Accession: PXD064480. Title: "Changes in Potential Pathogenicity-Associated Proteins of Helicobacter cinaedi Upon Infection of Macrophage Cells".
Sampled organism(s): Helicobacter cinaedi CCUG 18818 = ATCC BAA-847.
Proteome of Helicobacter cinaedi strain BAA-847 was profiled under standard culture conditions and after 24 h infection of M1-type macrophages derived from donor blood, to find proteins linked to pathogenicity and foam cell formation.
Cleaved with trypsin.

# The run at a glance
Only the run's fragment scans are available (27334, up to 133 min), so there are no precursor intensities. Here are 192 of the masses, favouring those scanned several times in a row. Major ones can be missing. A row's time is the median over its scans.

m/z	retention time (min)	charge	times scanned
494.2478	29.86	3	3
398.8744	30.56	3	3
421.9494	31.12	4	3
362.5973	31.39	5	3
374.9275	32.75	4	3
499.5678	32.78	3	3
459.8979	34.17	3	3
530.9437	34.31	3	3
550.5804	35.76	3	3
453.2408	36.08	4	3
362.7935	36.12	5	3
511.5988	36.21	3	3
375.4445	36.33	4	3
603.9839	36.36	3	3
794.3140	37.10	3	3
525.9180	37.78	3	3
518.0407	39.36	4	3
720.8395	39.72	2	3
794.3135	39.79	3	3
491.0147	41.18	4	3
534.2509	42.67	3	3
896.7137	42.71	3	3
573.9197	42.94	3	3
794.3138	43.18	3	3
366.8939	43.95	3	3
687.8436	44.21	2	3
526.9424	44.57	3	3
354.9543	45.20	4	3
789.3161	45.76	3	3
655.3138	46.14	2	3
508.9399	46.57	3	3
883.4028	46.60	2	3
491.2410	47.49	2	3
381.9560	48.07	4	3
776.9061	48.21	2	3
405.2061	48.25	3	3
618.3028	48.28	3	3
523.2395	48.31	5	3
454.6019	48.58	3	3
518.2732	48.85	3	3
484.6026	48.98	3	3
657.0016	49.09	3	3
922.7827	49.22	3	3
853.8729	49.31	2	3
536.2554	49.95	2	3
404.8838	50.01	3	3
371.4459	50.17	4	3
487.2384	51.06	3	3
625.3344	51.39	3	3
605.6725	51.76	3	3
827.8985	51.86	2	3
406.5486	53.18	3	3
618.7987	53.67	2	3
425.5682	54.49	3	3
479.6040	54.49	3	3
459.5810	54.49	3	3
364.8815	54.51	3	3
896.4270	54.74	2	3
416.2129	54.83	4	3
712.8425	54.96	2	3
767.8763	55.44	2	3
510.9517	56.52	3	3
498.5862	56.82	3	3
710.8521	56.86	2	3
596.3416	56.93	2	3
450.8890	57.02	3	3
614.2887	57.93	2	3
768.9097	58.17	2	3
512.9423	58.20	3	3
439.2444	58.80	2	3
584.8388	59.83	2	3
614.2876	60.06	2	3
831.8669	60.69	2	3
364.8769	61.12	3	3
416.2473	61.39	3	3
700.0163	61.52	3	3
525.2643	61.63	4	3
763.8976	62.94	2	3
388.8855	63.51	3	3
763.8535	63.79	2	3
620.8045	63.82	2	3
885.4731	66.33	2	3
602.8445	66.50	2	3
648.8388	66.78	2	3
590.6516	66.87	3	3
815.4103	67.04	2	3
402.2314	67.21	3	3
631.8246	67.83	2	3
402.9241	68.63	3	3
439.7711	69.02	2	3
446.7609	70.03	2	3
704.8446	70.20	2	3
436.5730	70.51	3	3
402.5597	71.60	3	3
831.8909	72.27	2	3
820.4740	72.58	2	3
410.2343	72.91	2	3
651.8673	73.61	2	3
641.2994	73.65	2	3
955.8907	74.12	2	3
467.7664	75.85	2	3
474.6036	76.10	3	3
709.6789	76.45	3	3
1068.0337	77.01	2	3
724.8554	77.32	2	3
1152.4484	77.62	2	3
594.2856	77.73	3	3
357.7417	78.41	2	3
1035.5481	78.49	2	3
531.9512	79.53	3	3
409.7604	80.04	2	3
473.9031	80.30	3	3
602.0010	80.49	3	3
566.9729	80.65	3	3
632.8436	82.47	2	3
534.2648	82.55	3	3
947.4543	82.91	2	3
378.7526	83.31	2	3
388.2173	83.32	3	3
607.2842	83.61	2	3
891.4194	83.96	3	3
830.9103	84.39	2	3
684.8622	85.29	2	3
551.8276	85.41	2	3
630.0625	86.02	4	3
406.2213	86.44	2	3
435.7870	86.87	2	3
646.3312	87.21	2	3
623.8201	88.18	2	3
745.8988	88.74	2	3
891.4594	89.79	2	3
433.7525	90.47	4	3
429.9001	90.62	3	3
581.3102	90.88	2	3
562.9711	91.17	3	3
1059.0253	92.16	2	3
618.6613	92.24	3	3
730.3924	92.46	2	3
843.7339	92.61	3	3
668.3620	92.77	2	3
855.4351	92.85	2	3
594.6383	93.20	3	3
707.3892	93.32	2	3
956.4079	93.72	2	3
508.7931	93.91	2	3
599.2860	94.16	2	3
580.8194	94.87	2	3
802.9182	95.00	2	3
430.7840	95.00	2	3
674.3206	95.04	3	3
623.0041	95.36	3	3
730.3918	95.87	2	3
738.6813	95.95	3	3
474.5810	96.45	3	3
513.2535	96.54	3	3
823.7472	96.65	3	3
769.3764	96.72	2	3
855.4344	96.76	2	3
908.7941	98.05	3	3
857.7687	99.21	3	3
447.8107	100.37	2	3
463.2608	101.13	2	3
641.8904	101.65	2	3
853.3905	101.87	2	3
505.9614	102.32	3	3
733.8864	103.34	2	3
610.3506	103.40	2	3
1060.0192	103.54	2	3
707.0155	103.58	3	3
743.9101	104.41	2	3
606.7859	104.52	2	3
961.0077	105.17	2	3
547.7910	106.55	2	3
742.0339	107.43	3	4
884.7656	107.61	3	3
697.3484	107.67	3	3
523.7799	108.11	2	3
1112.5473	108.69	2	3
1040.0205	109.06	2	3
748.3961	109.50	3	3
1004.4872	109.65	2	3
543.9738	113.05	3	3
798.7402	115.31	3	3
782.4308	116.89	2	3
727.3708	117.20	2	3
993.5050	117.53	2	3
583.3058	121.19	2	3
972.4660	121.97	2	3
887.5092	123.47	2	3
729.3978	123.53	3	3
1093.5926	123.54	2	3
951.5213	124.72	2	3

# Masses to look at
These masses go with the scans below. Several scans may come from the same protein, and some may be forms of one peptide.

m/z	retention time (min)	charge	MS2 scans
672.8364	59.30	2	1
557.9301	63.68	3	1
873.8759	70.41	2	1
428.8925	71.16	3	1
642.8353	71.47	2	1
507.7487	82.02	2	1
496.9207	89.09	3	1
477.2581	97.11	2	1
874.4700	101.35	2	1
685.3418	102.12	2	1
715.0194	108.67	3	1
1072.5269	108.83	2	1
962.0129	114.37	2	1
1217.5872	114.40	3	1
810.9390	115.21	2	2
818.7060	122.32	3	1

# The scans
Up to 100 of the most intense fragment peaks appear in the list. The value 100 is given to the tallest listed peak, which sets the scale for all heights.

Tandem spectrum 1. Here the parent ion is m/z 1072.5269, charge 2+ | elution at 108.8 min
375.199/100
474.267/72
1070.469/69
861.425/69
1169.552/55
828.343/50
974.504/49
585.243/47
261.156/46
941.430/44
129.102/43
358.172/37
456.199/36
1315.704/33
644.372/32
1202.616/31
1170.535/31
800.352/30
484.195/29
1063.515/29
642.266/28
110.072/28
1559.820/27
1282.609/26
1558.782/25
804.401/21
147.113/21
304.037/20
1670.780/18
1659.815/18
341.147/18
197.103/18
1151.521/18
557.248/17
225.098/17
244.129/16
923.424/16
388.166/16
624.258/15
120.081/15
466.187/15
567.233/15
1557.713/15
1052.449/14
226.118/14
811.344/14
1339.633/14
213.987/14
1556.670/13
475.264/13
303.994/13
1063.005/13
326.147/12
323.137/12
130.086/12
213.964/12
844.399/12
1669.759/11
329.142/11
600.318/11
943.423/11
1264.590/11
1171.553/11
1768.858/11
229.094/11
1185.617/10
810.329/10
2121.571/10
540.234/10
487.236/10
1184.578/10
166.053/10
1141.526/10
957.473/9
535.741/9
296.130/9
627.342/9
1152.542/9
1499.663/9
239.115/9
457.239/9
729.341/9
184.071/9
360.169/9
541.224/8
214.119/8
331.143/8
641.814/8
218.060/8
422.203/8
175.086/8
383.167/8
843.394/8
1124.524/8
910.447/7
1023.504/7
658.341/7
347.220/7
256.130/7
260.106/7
Ranking:
* VC(+57.02)SHTGWLEVLGC(+57.02)GIVNNK as its M+1 isotope 99%
Protein: Phenylalanine--tRNA ligase alpha subunit (pheS, A0AAI8MMT2)
What each peak is:
375.199: y3
474.267: y4
1070.469: b9
861.425: y8
1169.552: b10
828.343: b7
974.504: y9
585.243: b5
261.156: y2
941.430: b8
129.102: y1-H2O
358.172: y3-NH3
456.199: a4
1315.704: y12
644.372: y6
1202.616: y11
800.352: a7
484.195: b4
1063.515: prec-NH3^2
642.266: b6
110.072: imm(H)
1282.609: b11
1558.782: y14
804.401: y7
147.113: y1
197.103: int SH-CO
1151.521: b10-H2O
557.248: a5
225.098: int SH
244.129: y2-NH3
923.424: b8-H2O
388.166: int LGC(+57.02)G
624.258: b6-H2O
466.187: b4-H2O
567.233: b5-H2O
1052.449: b9-H2O
1339.633: b12
1063.005: prec-H2O^2
326.147: int SHT
130.086: y1-NH3
844.399: y8-NH3
1669.759: b15
1768.858: b16
229.094: int NN
810.329: b7-H2O
957.473: y9-NH3
535.741: b9^2
627.342: y6-NH3
1499.663: b13
239.115: int HT
457.239: y4-NH3
214.119: int VN
331.143: int LGC(+57.02)
641.814: b11^2
218.060: int GC(+57.02)
383.167: int SHTG
260.106: b2

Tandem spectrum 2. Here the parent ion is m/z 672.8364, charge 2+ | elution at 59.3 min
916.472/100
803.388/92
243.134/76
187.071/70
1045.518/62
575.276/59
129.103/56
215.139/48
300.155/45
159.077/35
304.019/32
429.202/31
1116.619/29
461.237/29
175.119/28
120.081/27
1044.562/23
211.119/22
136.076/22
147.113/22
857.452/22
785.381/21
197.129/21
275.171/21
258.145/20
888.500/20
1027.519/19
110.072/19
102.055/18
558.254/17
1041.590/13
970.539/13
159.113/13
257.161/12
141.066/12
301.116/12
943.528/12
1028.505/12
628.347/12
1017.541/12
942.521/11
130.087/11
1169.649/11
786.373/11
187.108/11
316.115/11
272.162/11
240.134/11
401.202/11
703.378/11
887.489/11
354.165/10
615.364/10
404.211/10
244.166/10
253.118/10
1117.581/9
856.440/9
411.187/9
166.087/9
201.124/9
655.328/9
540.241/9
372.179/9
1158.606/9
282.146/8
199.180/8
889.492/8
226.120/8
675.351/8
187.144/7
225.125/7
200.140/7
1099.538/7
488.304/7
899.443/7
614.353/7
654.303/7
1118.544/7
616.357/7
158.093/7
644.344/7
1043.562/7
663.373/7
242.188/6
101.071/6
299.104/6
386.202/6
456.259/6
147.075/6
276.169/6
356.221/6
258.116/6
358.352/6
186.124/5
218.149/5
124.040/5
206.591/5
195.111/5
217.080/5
Ranking:
* GEIEIEVNGEQK 99%
Protein: Truncated aspartyl/glutamyl-tRNA amidotransferase subunit B (HCBAA847_1919, A0AAI8MKD5)
What each peak is:
916.472: y8
803.388: y7
243.134: int EI
187.071: b2
1045.518: y9
575.276: y5
129.103: y1-H2O
215.139: int EI-CO
300.155: b3
159.077: a2
429.202: b4
461.237: y4
147.113: y1
785.381: y7-H2O
275.171: y2
258.145: y2-NH3
1027.519: y9-H2O
102.055: imm(E)
558.254: y5-NH3
257.161: y2-H2O
301.116: int NGE
130.087: y1-NH3
786.373: y7-NH3
272.162: a3
401.202: a4
354.165: int EIE-H2O
404.211: y3
411.187: b4-H2O
372.179: int EIE
1158.606: y10
282.146: b3-H2O
225.125: int EI-H2O
899.443: y8-NH3
101.071: imm(Q)
386.202: y3-H2O
356.221: int IEI

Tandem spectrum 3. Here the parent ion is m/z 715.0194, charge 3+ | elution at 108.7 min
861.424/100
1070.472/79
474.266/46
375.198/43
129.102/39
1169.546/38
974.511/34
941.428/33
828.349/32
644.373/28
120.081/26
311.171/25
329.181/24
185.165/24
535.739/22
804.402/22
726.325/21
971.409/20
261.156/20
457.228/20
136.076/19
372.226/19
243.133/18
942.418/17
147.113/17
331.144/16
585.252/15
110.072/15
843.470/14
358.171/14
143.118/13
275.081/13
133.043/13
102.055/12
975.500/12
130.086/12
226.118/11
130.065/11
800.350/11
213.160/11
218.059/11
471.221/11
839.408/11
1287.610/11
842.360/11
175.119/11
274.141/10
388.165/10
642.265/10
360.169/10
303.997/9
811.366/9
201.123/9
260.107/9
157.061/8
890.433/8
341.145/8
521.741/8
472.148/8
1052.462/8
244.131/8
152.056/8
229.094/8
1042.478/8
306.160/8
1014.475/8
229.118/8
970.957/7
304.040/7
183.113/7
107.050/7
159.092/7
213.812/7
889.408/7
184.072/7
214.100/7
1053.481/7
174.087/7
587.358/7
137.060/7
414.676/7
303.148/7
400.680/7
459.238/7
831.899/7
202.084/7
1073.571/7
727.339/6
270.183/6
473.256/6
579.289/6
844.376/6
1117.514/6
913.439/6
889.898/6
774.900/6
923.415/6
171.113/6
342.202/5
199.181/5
Ranking:
* VC(+57.02)SHTGWLEVLGC(+57.02)GIVNNK 99%
Protein: Phenylalanine--tRNA ligase alpha subunit (pheS, A0AAI8MMT2)
What each peak is:
861.424: y8
1070.472: b9
474.266: y4
375.198: y3
129.102: y1-H2O
1169.546: b10
974.511: y9
941.428: b8
828.349: b7
644.373: y6
185.165: int VL-CO
535.739: b9^2
804.402: y7
261.156: y2
243.133: int LE
147.113: y1
331.144: int LGC(+57.02)
585.252: b5
110.072: imm(H)
358.171: y3-NH3
143.118: int LG-CO
275.081: int GC(+57.02)G
133.043: imm(C(cam))
102.055: imm(E)
130.086: y1-NH3
800.350: a7
213.160: int VL
218.059: int GC(+57.02)
471.221: b8^2
388.165: int LGC(+57.02)G
642.265: b6
201.123: int EV-CO
260.107: b2
1052.462: b9-H2O
244.131: y2-NH3
229.094: int NN
1042.478: a9
229.118: int EV
159.092: imm(W)
587.358: y5
414.676: b7^2
1073.571: y10
270.183: int VLG
913.439: a8
923.415: b8-H2O
171.113: int LG
342.202: int LEV

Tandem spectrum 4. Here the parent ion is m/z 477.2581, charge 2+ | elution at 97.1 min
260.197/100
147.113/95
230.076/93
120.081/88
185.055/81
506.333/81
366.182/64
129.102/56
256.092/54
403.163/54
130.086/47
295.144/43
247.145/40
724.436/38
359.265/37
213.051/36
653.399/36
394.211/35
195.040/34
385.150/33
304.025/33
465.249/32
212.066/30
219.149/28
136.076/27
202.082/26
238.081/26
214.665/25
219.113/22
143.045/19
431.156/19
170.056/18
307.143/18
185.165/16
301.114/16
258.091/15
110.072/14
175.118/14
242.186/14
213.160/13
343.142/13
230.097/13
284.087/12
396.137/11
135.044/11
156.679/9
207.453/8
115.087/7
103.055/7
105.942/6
Ranking:
* DNAFFVIK 99%
Protein: Flagellar basal-body rod protein (flgG_1, A0AAI8MKX7)
What each peak is:
260.197: y2
147.113: y1
230.076: b2
120.081: imm(F)
506.333: y4
366.182: int AFF
129.102: y1-H2O
130.086: y1-NH3
295.144: int FF
247.145: int FV
724.436: y6
359.265: y3
213.051: b2-NH3
653.399: y5
394.211: int FFV
465.249: int AFFV
212.066: b2-H2O
219.149: int FV-CO
202.082: a2
219.113: int AF
431.156: b4-NH3
185.165: int VI-CO
301.114: b3
242.186: y2-H2O
213.160: int VI
284.087: b3-NH3

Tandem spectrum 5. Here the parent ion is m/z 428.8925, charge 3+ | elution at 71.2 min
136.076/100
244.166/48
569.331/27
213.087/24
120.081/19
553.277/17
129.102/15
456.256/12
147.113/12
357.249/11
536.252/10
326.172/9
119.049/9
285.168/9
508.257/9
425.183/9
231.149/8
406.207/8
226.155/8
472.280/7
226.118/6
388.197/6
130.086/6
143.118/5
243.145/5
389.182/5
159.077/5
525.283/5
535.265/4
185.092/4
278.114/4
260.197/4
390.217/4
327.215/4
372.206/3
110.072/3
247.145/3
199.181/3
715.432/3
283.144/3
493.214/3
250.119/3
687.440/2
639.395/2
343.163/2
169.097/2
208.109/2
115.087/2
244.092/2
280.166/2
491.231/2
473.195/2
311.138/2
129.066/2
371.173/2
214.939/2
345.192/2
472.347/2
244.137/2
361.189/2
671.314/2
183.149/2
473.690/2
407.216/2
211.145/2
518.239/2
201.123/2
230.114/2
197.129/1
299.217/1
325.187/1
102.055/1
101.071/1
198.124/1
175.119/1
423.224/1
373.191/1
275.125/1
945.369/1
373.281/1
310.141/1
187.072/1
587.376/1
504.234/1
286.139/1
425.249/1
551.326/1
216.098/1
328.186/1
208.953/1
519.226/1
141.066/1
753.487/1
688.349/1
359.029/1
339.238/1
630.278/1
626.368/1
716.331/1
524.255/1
Ranking:
* KNYFYPDLPK 99%
Protein: Truncated aspartyl/glutamyl-tRNA amidotransferase subunit B (HCBAA847_1919, A0AAI8MKD5)
What each peak is:
136.076: imm(Y)
244.166: y2
569.331: y5
213.087: int PD
120.081: imm(F)
553.277: b4
129.102: y1-H2O
147.113: y1
357.249: y3
536.252: b4-NH3
326.172: int PDL
285.168: y5^2
425.183: int NYF
406.207: b3
226.155: y2-H2O
472.280: y4
226.118: b2-NH3
388.197: b3-H2O
130.086: y1-NH3
243.145: b2
389.182: b3-NH3
525.283: a4
535.265: b4-H2O
185.092: int PD-CO
278.114: int NY
283.144: int YF-CO
250.119: int NY-CO
311.138: int YF
183.149: int LP-CO
211.145: int LP
423.224: int PDLP
339.238: y3-H2O

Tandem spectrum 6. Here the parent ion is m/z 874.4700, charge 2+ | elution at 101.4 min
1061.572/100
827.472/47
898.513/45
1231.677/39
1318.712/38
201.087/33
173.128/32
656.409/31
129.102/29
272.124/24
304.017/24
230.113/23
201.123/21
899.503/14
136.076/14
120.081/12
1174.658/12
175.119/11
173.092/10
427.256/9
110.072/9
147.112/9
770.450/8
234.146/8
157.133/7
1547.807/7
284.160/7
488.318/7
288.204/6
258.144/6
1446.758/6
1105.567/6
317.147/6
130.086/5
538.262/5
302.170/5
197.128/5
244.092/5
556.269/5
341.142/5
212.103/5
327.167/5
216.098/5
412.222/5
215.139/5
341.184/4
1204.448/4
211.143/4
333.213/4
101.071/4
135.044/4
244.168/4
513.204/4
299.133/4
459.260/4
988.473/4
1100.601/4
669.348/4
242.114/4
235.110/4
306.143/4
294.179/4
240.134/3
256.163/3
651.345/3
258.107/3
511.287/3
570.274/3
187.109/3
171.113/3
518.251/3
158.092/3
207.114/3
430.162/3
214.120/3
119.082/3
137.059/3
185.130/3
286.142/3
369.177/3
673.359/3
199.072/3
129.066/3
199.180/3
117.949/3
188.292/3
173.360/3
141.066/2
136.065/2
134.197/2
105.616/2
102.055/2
Ranking:
* SITQSGIYAGNPASLLR 99%
Protein: Acetyltransferase (HCBAA847_0113, A0AAI8MKQ0)
What each peak is:
1061.572: y10
827.472: y8
898.513: y9
1231.677: y12
1318.712: y13
173.128: a2
656.409: y6
230.113: int TQ
201.123: b2
136.076: imm(Y)
1174.658: y11
175.119: y1
770.450: y7
1547.807: y15
284.160: b3-H2O
488.318: y4
288.204: y2
258.144: int SGI
1446.758: y14
317.147: int TQS
302.170: b3
197.128: int IT-H2O
556.269: b6-H2O
212.103: int NP
216.098: int QS
412.222: b4-H2O
215.139: int IT
101.071: imm(Q)
299.133: int TQS-H2O
669.348: b7-H2O
240.134: int SGI-H2O
651.345: y13-NH3^2
171.113: int GI
158.092: y1-NH3
129.066: int AG

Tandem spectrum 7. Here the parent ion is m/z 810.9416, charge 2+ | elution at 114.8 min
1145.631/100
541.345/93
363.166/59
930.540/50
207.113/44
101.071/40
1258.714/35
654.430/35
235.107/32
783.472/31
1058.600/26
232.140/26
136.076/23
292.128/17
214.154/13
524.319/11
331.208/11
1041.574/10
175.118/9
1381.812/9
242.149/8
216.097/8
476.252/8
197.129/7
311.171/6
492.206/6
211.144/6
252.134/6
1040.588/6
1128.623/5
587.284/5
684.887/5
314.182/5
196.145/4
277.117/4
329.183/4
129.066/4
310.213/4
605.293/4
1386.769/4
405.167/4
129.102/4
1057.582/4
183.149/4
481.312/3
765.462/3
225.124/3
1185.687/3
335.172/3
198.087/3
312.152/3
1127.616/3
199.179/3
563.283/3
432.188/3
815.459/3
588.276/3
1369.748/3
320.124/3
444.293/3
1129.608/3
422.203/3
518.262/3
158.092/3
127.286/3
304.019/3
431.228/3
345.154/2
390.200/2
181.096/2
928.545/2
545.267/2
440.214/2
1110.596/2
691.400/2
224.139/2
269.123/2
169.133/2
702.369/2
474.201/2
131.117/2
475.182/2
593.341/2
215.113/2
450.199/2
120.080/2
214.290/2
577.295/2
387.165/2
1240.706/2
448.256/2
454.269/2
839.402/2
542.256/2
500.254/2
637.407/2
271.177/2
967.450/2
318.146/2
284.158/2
Ranking:
* AYQISQFEIPIVGR 99%
Protein: Truncated aspartyl/glutamyl-tRNA amidotransferase subunit B (HCBAA847_1919, A0AAI8MKD5)
What each peak is:
1145.631: y10
541.345: y5
363.166: b3
930.540: y8
207.113: a2
101.071: imm(Q)
1258.714: y11
654.430: y6
235.107: b2
783.472: y7
1058.600: y9
232.140: y2
136.076: imm(Y)
292.128: int YQ
214.154: int QI-CO
524.319: y5-NH3
331.208: y3
1041.574: y9-NH3
175.118: y1
242.149: int QI
216.097: int SQ
476.252: b4
311.171: int QIS-H2O
492.206: int SQFE
211.144: int IP
1040.588: y9-H2O
684.887: y12-H2O^2
314.182: y3-NH3
277.117: int FE
329.183: int QIS
310.213: int PIV
1386.769: y12
183.149: int IP-CO
765.462: y7-H2O
335.172: a3
198.087: int SQ-H2O
1127.616: y10-H2O
563.283: b5
1369.748: y12-NH3
444.293: y4
518.262: int QFEI
158.092: y1-NH3
345.154: b3-H2O
390.200: int FEI
545.267: b5-H2O
215.113: y2-NH3
120.080: imm(F)
1240.706: y11-H2O
448.256: a4
637.407: y6-NH3
967.450: b8

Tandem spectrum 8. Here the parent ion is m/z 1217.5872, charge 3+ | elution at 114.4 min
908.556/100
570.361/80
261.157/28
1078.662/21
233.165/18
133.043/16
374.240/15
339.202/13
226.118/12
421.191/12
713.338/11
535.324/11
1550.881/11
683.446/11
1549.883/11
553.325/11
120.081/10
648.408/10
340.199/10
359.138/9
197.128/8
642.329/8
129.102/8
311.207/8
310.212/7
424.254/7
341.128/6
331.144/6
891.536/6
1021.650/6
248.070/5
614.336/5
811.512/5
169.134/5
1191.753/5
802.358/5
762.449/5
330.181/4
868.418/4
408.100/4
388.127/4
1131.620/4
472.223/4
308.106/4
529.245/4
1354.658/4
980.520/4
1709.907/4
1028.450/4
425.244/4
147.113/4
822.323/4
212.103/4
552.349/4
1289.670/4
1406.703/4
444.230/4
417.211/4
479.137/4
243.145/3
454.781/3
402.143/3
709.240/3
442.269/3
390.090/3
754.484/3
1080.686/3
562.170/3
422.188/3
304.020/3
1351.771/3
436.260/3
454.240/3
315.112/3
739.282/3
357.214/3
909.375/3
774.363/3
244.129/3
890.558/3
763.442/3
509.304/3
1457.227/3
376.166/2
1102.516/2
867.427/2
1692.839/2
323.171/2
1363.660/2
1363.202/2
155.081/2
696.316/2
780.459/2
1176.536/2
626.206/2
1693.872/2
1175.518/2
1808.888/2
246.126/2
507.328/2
Ranking:
* IFC(+57.02)SC(+57.02)ATSFGEEPNKNVC(+57.02)PTC(+57.02)LGLPGALPVLNK 99%
Protein: Truncated aspartyl/glutamyl-tRNA amidotransferase subunit B (HCBAA847_1919, A0AAI8MKD5)
What each peak is:
908.556: y9
570.361: y5
261.157: b2
1078.662: y11
233.165: a2
133.043: imm(C(cam))
374.240: y3
339.202: int LPGA
226.118: int PGA
421.191: b3
713.338: int PNKNVC(+57.02)
535.324: int PGALPV
1550.881: y15 M+1
683.446: y6
1549.883: y15
120.081: imm(F)
340.199: int PNK
359.138: int C(+57.02)PT
197.128: int PV
642.329: int PTC(+57.02)LGL
129.102: y1-H2O
310.212: int LPV
424.254: int PVLN
341.128: int C(+57.02)PT-H2O
331.144: int C(+57.02)LG
891.536: y9-NH3
1021.650: y10
248.070: int C(+57.02)S
811.512: y8
169.134: int PV-CO
1191.753: y12
408.100: int C(+57.02)SC(+57.02)
1131.620: y21^2
472.223: int PTC(+57.02)L
308.106: int FC(+57.02)
529.245: int PTC(+57.02)LG
1709.907: y16
147.113: y1
822.323: b7-H2O
212.103: int PN
444.230: int C(+57.02)LGL
479.137: int C(+57.02)SC(+57.02)A
243.145: b2-H2O
454.781: y9^2
390.090: int C(+57.02)SC(+57.02)-H2O
754.484: y7
1351.771: y13
454.240: int PNKN
739.282: b6
357.214: y3-NH3
244.129: y2-NH3
155.081: int PG

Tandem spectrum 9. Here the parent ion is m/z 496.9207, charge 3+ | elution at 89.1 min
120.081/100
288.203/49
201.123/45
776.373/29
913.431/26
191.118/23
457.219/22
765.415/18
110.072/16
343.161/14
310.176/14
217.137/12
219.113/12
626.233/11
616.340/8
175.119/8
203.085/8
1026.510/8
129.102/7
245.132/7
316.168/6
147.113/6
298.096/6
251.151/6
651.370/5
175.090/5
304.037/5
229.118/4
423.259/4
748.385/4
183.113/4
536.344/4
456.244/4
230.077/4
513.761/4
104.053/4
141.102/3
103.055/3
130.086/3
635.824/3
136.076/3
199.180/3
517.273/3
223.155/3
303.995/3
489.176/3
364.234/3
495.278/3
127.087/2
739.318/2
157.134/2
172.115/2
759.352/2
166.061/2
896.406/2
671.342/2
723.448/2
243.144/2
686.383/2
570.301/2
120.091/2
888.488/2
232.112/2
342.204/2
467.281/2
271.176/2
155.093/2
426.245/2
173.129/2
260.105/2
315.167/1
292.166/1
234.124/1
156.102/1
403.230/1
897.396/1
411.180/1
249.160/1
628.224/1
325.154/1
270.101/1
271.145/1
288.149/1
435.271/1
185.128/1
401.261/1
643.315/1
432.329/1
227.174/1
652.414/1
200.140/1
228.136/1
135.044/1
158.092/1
Ranking:
* FAMLIHC(+57.02)VNDLR 99%
Protein: Phenylalanine--tRNA ligase alpha subunit (pheS, A0AAI8MMT2)
What each peak is:
120.081: imm(F)
288.203: y2
776.373: y6
913.431: y7
191.118: a2
457.219: y7^2
110.072: imm(H)
217.137: int ML-CO
219.113: b2
616.340: y5
175.119: y1
203.085: int AM
1026.510: y8
245.132: int ML
316.168: int AML
298.096: int HC(+57.02)
251.151: int IH
175.090: int AM-CO
230.077: int ND
513.761: y8^2
104.053: imm(M)
635.824: y10^2
199.180: int LI-CO
517.273: y4
223.155: int IH-CO
489.176: int C(+57.02)VND
364.234: int LIH
495.278: int MLIH
759.352: y6-NH3
896.406: y7-NH3
671.342: y11^2
570.301: y9^2
232.112: int C(+57.02)V-CO
271.176: y2-NH3
260.105: int C(+57.02)V
403.230: y3
411.180: int IHC(+57.02)
270.101: int HC(+57.02)-CO
227.174: int LI
158.092: y1-NH3
Probable co-eluting peptide: DLNDLIYK/2 at m/z 497.27, with y1 147.113, b2 229.118, y2 310.176, b3 343.161, y3 423.259, y4 536.344, y5 651.370, y6 765.415

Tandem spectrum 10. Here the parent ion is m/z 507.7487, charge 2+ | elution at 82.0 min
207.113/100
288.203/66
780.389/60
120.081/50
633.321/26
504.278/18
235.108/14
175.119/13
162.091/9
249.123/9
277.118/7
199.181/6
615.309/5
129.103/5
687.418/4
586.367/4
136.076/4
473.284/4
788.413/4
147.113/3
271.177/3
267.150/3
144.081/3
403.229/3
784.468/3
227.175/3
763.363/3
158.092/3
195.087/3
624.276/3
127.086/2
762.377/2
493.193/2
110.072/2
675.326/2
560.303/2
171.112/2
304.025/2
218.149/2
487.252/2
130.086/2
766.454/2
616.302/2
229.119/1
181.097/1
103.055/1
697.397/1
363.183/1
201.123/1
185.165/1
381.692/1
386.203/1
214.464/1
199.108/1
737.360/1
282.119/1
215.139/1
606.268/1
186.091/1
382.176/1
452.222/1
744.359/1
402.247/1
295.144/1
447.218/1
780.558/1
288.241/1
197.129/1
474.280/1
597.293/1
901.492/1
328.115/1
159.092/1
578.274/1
Ranking:
* SFFETDLR 99%
Protein: Phenylalanine--tRNA ligase alpha subunit (pheS, A0AAI8MMT2)
What each peak is:
207.113: a2
288.203: y2
780.389: y6
120.081: imm(F)
633.321: y5
504.278: y4
235.108: b2
175.119: y1
249.123: int FE-CO
277.118: int FE
615.309: y5-H2O
271.177: y2-NH3
267.150: int FF-CO
403.229: y3
763.363: y6-NH3
158.092: y1-NH3
762.377: y6-H2O
493.193: int FETD
487.252: y4-NH3
229.119: int DL
201.123: int DL-CO
381.692: y6-H2O^2
386.203: y3-NH3
382.176: b3
295.144: int FF

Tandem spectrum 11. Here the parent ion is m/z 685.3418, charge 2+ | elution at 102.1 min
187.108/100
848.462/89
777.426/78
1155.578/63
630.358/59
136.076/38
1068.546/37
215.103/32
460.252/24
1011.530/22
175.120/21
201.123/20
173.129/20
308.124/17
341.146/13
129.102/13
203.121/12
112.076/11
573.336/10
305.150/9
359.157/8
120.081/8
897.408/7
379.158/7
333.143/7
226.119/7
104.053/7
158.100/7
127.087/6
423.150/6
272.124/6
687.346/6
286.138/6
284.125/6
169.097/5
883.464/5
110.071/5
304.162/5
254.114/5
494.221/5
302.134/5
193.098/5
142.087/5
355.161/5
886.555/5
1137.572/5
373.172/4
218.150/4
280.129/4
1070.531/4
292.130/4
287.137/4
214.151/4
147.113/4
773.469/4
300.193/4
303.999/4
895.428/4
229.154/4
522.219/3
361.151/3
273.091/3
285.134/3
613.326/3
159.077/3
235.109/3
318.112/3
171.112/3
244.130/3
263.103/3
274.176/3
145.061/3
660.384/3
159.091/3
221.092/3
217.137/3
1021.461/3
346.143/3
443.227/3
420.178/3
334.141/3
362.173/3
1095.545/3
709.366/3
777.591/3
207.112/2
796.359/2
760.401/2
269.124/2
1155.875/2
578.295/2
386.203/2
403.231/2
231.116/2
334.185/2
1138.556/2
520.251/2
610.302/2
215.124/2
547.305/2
Ranking:
* DVSGYAFGLGVER 99%
Protein: Phenylalanine--tRNA ligase alpha subunit (pheS, A0AAI8MMT2)
What each peak is:
187.108: a2
848.462: y8
777.426: y7
1155.578: y11
630.358: y6
136.076: imm(Y)
1068.546: y10
215.103: b2
460.252: y4
1011.530: y9
175.120: y1
308.124: int SGY
341.146: b4-H2O
573.336: y5
359.157: b4
120.081: imm(F)
226.119: int VSG-H2O
286.138: int GVE
284.125: b3-H2O
304.162: y2
494.221: a5
302.134: b3
193.098: int GY-CO
1137.572: y11-H2O
292.130: int GYA
287.137: y2-NH3
522.219: b5
613.326: y6-NH3
235.109: int YA
171.112: int GL
244.130: int VSG
145.061: int SG
221.092: int GY
443.227: y4-NH3
207.112: int YA-CO
760.401: y7-NH3
578.295: y11^2
386.203: y3-NH3
403.231: y3
1138.556: y11-NH3

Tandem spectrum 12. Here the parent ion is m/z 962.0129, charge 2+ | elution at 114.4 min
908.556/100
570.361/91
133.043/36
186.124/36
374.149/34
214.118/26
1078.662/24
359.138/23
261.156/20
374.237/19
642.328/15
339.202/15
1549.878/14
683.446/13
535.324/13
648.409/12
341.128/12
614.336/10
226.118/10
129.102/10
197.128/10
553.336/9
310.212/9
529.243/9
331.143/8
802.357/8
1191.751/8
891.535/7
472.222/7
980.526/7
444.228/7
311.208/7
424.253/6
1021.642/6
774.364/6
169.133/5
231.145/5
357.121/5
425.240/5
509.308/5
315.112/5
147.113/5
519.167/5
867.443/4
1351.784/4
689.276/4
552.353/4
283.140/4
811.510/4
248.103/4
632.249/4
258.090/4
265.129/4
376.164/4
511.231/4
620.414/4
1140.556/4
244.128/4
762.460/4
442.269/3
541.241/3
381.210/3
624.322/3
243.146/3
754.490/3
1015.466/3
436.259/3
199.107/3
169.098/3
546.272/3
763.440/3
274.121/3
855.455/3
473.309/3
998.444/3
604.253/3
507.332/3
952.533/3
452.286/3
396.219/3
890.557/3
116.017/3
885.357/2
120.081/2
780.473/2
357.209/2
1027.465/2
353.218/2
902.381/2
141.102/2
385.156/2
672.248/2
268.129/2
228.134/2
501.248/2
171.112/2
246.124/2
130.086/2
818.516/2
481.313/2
Against scan 8, the neutral mass is about 1727.73 Da lighter. The peaks in common include scan 8's y7, y8, y9, y10, y11, y12, y13 and y15.
Ranking:
* NVC(+57.02)PTC(+57.02)LGLPGALPVLNK 99%
Protein: Truncated aspartyl/glutamyl-tRNA amidotransferase subunit B (HCBAA847_1919, A0AAI8MKD5)
What each peak is:
908.556: y9
570.361: y5
133.043: imm(C(cam))
186.124: a2
374.149: b3
214.118: b2
1078.662: y11
359.138: int C(+57.02)PT
261.156: y2
374.237: y3
642.328: int PTC(+57.02)LGL
339.202: int LPGA
1549.878: y15
683.446: y6
535.324: int PGALPV
341.128: int C(+57.02)PT-H2O
226.118: int PGA
129.102: y1-H2O
197.128: int PV
553.336: y5-NH3
310.212: int LPV
529.243: int PTC(+57.02)LG
331.143: int C(+57.02)LG
1191.751: y12
891.535: y9-NH3
472.222: int PTC(+57.02)L
444.228: int C(+57.02)LGL
424.253: int PVLN
1021.642: y10
169.133: int PV-CO
357.121: b3-NH3
147.113: y1
519.167: int C(+57.02)PTC(+57.02)
1351.784: y13
811.510: y8
258.090: int C(+57.02)P
244.128: y2-NH3
243.146: y2-H2O
754.490: y7
1015.466: b9
436.259: int PGALP
199.107: int PT
274.121: int C(+57.02)L
855.455: y16^2
473.309: y4
998.444: b9-NH3
885.357: b8-NH3
357.209: y3-NH3
902.381: b8
228.134: int LN
171.112: int LG
130.086: y1-NH3

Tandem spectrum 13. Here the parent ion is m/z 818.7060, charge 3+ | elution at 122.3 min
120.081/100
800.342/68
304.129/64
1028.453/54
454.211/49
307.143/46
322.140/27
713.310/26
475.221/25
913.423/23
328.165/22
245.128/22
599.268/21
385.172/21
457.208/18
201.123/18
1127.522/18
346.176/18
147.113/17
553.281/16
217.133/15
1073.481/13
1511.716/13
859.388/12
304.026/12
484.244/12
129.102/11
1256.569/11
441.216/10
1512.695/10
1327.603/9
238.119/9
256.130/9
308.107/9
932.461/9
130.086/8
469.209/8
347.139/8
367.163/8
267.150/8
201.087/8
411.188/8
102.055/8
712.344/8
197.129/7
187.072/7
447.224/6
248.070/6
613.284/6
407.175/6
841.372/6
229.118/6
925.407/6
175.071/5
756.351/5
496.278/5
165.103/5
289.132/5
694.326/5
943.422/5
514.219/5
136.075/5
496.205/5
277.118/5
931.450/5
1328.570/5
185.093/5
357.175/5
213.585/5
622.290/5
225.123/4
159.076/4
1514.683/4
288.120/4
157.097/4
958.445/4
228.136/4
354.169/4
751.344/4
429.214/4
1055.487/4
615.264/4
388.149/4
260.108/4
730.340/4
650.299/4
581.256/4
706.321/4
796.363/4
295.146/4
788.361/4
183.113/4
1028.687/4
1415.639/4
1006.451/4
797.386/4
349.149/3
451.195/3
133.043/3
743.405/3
Ranking:
* SSFFPFTEPSAEVDISC(+57.02)VFC(+57.02)K 99%
Protein: Phenylalanine--tRNA ligase alpha subunit (pheS, A0AAI8MMT2)
What each peak is:
120.081: imm(F)
800.342: y6
304.129: b3-H2O
1028.453: y8
454.211: y3
307.143: y2
322.140: b3
713.310: y5
475.221: int PFTE
913.423: y7
328.165: int PFT-H2O
245.128: int FP
599.268: int PSAEVD
385.172: int EPSA
201.123: int IS
346.176: int PFT
147.113: y1
553.281: y4
217.133: int FP-CO
484.244: int PSAEV
129.102: y1-H2O
1256.569: y10
441.216: a4
1327.603: b12
238.119: int PSA-H2O
256.130: int PSA
308.107: int FC(+57.02)
130.086: y1-NH3
469.209: b4
347.139: int SC(+57.02)V
267.150: int FF-CO
201.087: int AE
102.055: imm(E)
248.070: int SC(+57.02)
407.175: int C(+57.02)VF
229.118: int EV
925.407: b8-H2O
175.071: b2
756.351: y13^2
289.132: y2-H2O
943.422: b8
185.093: int PS
159.076: int SA
288.120: int SAE
157.097: int PS-CO
260.108: int C(+57.02)V
796.363: b7-H2O
295.146: int FF
183.113: int IS-H2O
451.195: b4-H2O
133.043: imm(C(cam))

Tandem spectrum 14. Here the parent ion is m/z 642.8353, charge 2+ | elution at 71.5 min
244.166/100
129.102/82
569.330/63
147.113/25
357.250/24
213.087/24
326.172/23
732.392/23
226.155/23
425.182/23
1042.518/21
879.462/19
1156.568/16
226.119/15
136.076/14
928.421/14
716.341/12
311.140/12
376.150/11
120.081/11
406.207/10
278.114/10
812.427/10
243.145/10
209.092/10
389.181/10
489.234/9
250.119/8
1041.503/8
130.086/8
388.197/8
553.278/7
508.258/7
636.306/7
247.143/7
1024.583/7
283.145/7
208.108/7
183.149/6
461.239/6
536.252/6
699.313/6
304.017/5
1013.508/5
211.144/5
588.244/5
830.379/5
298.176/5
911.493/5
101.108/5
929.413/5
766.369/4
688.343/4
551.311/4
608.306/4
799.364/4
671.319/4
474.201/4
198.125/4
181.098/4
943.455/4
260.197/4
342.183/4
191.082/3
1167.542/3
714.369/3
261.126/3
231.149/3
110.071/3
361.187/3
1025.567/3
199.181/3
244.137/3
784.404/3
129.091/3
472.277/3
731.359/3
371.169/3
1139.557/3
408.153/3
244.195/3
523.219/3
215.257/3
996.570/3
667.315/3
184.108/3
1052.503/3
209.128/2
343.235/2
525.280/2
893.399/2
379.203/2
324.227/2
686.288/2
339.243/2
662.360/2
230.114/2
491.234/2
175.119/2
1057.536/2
Same neutral mass as scan 5, at another charge and at about the same time. The peaks in common include scan 5's b2, b3, b4, y1, y2, y3, y4 and y5.
Ranking:
* KNYFYPDLPK 99%
Protein: Truncated aspartyl/glutamyl-tRNA amidotransferase subunit B (HCBAA847_1919, A0AAI8MKD5)
What each peak is:
244.166: y2
129.102: y1-H2O
569.330: y5
147.113: y1
357.250: y3
213.087: int PD
326.172: int PDL
732.392: y6
226.155: y2-H2O
425.182: int NYF
1042.518: y8
879.462: y7
1156.568: y9
226.119: b2-NH3
136.076: imm(Y)
928.421: b7
716.341: b5
311.140: int YF
376.150: int YPD
120.081: imm(F)
406.207: b3
278.114: int NY
243.145: b2
389.181: b3-NH3
489.234: int YPDL
250.119: int NY-CO
1041.503: b8
130.086: y1-NH3
388.197: b3-H2O
553.278: b4
283.145: int YF-CO
183.149: int LP-CO
536.252: b4-NH3
699.313: b5-NH3
1013.508: a8
211.144: int LP
588.244: int NYFY
101.108: a1
688.343: a5
474.201: int YFY
261.126: int YP
472.277: y4
523.219: int FYPD
525.280: a4

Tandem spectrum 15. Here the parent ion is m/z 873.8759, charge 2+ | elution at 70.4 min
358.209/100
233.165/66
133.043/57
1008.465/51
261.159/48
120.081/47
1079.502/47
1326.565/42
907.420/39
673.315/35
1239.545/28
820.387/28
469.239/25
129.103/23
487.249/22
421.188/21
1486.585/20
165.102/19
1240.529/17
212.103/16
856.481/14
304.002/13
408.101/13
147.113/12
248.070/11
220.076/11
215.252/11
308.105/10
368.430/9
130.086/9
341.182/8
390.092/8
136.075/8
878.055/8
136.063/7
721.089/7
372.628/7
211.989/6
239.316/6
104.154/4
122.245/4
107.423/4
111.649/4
Compared with scan 8, this peptide measures about 1904.00 Da lighter. Shared peaks include scan 8's b2, b3 and y1.
Ranking:
* IFC(+57.02)SC(+57.02)ATSFGEEPNK 99%
Protein: Truncated aspartyl/glutamyl-tRNA amidotransferase subunit B (HCBAA847_1919, A0AAI8MKD5)
What each peak is:
358.209: y3
233.165: a2
133.043: imm(C(cam))
1008.465: y9
261.159: b2
120.081: imm(F)
1079.502: y10
1326.565: y12
907.420: y8
673.315: y6
1239.545: y11
820.387: y7
469.239: y4-H2O
129.103: y1-H2O
487.249: y4
421.188: b3
1486.585: b13
212.103: int PN
408.101: int C(+57.02)SC(+57.02)
147.113: y1
248.070: int C(+57.02)S
220.076: int C(+57.02)S-CO
308.105: int FC(+57.02)
130.086: y1-NH3
341.182: y3-NH3
390.092: int C(+57.02)SC(+57.02)-H2O

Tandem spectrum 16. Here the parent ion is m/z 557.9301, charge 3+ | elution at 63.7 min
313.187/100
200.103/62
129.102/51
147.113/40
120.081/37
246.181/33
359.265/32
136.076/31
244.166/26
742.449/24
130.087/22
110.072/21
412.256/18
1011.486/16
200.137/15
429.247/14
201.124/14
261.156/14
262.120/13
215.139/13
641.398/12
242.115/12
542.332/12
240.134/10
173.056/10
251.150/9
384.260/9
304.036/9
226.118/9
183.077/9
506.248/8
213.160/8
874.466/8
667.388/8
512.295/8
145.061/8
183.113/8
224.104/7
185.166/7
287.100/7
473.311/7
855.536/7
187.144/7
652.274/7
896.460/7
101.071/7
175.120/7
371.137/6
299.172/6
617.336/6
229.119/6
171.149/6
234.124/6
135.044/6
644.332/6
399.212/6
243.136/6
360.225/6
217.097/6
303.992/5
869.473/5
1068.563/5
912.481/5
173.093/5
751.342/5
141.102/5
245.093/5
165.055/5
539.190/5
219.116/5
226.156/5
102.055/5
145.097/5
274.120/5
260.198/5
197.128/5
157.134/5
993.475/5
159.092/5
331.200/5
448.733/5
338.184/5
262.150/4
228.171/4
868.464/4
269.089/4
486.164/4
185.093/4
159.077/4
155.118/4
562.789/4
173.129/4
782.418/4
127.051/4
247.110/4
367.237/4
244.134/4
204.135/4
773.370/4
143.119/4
Ranking:
* DGNFNIDNDGHLVNK 99%
Protein: Flagellar basal-body rod protein (flgG_1, A0AAI8MKX7)
What each peak is:
129.102: y1-H2O
147.113: y1
120.081: imm(F)
130.087: y1-NH3
110.072: imm(H)
1011.486: y9
261.156: y2
173.056: b2
506.248: y9^2
667.388: y6
145.061: a2
287.100: b3
473.311: y4
896.460: y8
360.225: y3
993.475: y9-H2O
448.733: y8^2
269.089: b3-H2O
562.789: y10^2
782.418: y7

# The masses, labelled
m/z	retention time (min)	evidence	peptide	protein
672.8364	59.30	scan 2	GEIEIEVNGEQK	Truncated aspartyl/glutamyl-tRNA amidotransferase subunit B (A0AAI8MKD5)
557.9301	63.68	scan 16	DGNFNIDNDGHLVNK	Flagellar basal-body rod protein (A0AAI8MKX7)
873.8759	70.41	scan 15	IFC(+57.02)SC(+57.02)ATSFGEEPNK	Truncated aspartyl/glutamyl-tRNA amidotransferase subunit B (A0AAI8MKD5)
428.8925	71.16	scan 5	KNYFYPDLPK	Truncated aspartyl/glutamyl-tRNA amidotransferase subunit B (A0AAI8MKD5)
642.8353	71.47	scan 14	KNYFYPDLPK	Truncated aspartyl/glutamyl-tRNA amidotransferase subunit B (A0AAI8MKD5)
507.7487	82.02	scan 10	SFFETDLR	pheS
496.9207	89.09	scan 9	FAMLIHC(+57.02)VNDLR	pheS
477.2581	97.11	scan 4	DNAFFVIK	Flagellar basal-body rod protein (A0AAI8MKX7)
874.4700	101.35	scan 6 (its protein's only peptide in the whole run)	SITQSGIYAGNPASLLR	Acetyltransferase (A0AAI8MKQ0) (rests on one peptide)
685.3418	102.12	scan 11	DVSGYAFGLGVER	pheS
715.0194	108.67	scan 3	VC(+57.02)SHTGWLEVLGC(+57.02)GIVNNK	pheS
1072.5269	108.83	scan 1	VC(+57.02)SHTGWLEVLGC(+57.02)GIVNNK as its M+1 isotope	pheS
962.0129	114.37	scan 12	NVC(+57.02)PTC(+57.02)LGLPGALPVLNK	Truncated aspartyl/glutamyl-tRNA amidotransferase subunit B (A0AAI8MKD5)
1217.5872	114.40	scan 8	IFC(+57.02)SC(+57.02)ATSFGEEPNKNVC(+57.02)PTC(+57.02)LGLPGALPVLNK	Truncated aspartyl/glutamyl-tRNA amidotransferase subunit B (A0AAI8MKD5)
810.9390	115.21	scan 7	AYQISQFEIPIVGR	Truncated aspartyl/glutamyl-tRNA amidotransferase subunit B (A0AAI8MKD5)
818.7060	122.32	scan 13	SSFFPFTEPSAEVDISC(+57.02)VFC(+57.02)K	pheS

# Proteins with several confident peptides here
- Scans 1, 3, 9, 10, 11 and 13: 5 peptides of Phenylalanine--tRNA ligase alpha subunit (pheS, A0AAI8MMT2). These scans cover residues 243-263, 269-287 and 296-328 of its 333 residues.
- Scans 2, 5, 7, 8, 12, 14 and 15: 6 peptides of Truncated aspartyl/glutamyl-tRNA amidotransferase subunit B (HCBAA847_1919, A0AAI8MKD5). These scans cover residues 22-54 and 80-115 of its 125 residues.
- Scans 4 and 16: 2 peptides of Flagellar basal-body rod protein (flgG_1, A0AAI8MKX7). These scans cover residues 104-111 and 121-135 of its 277 residues.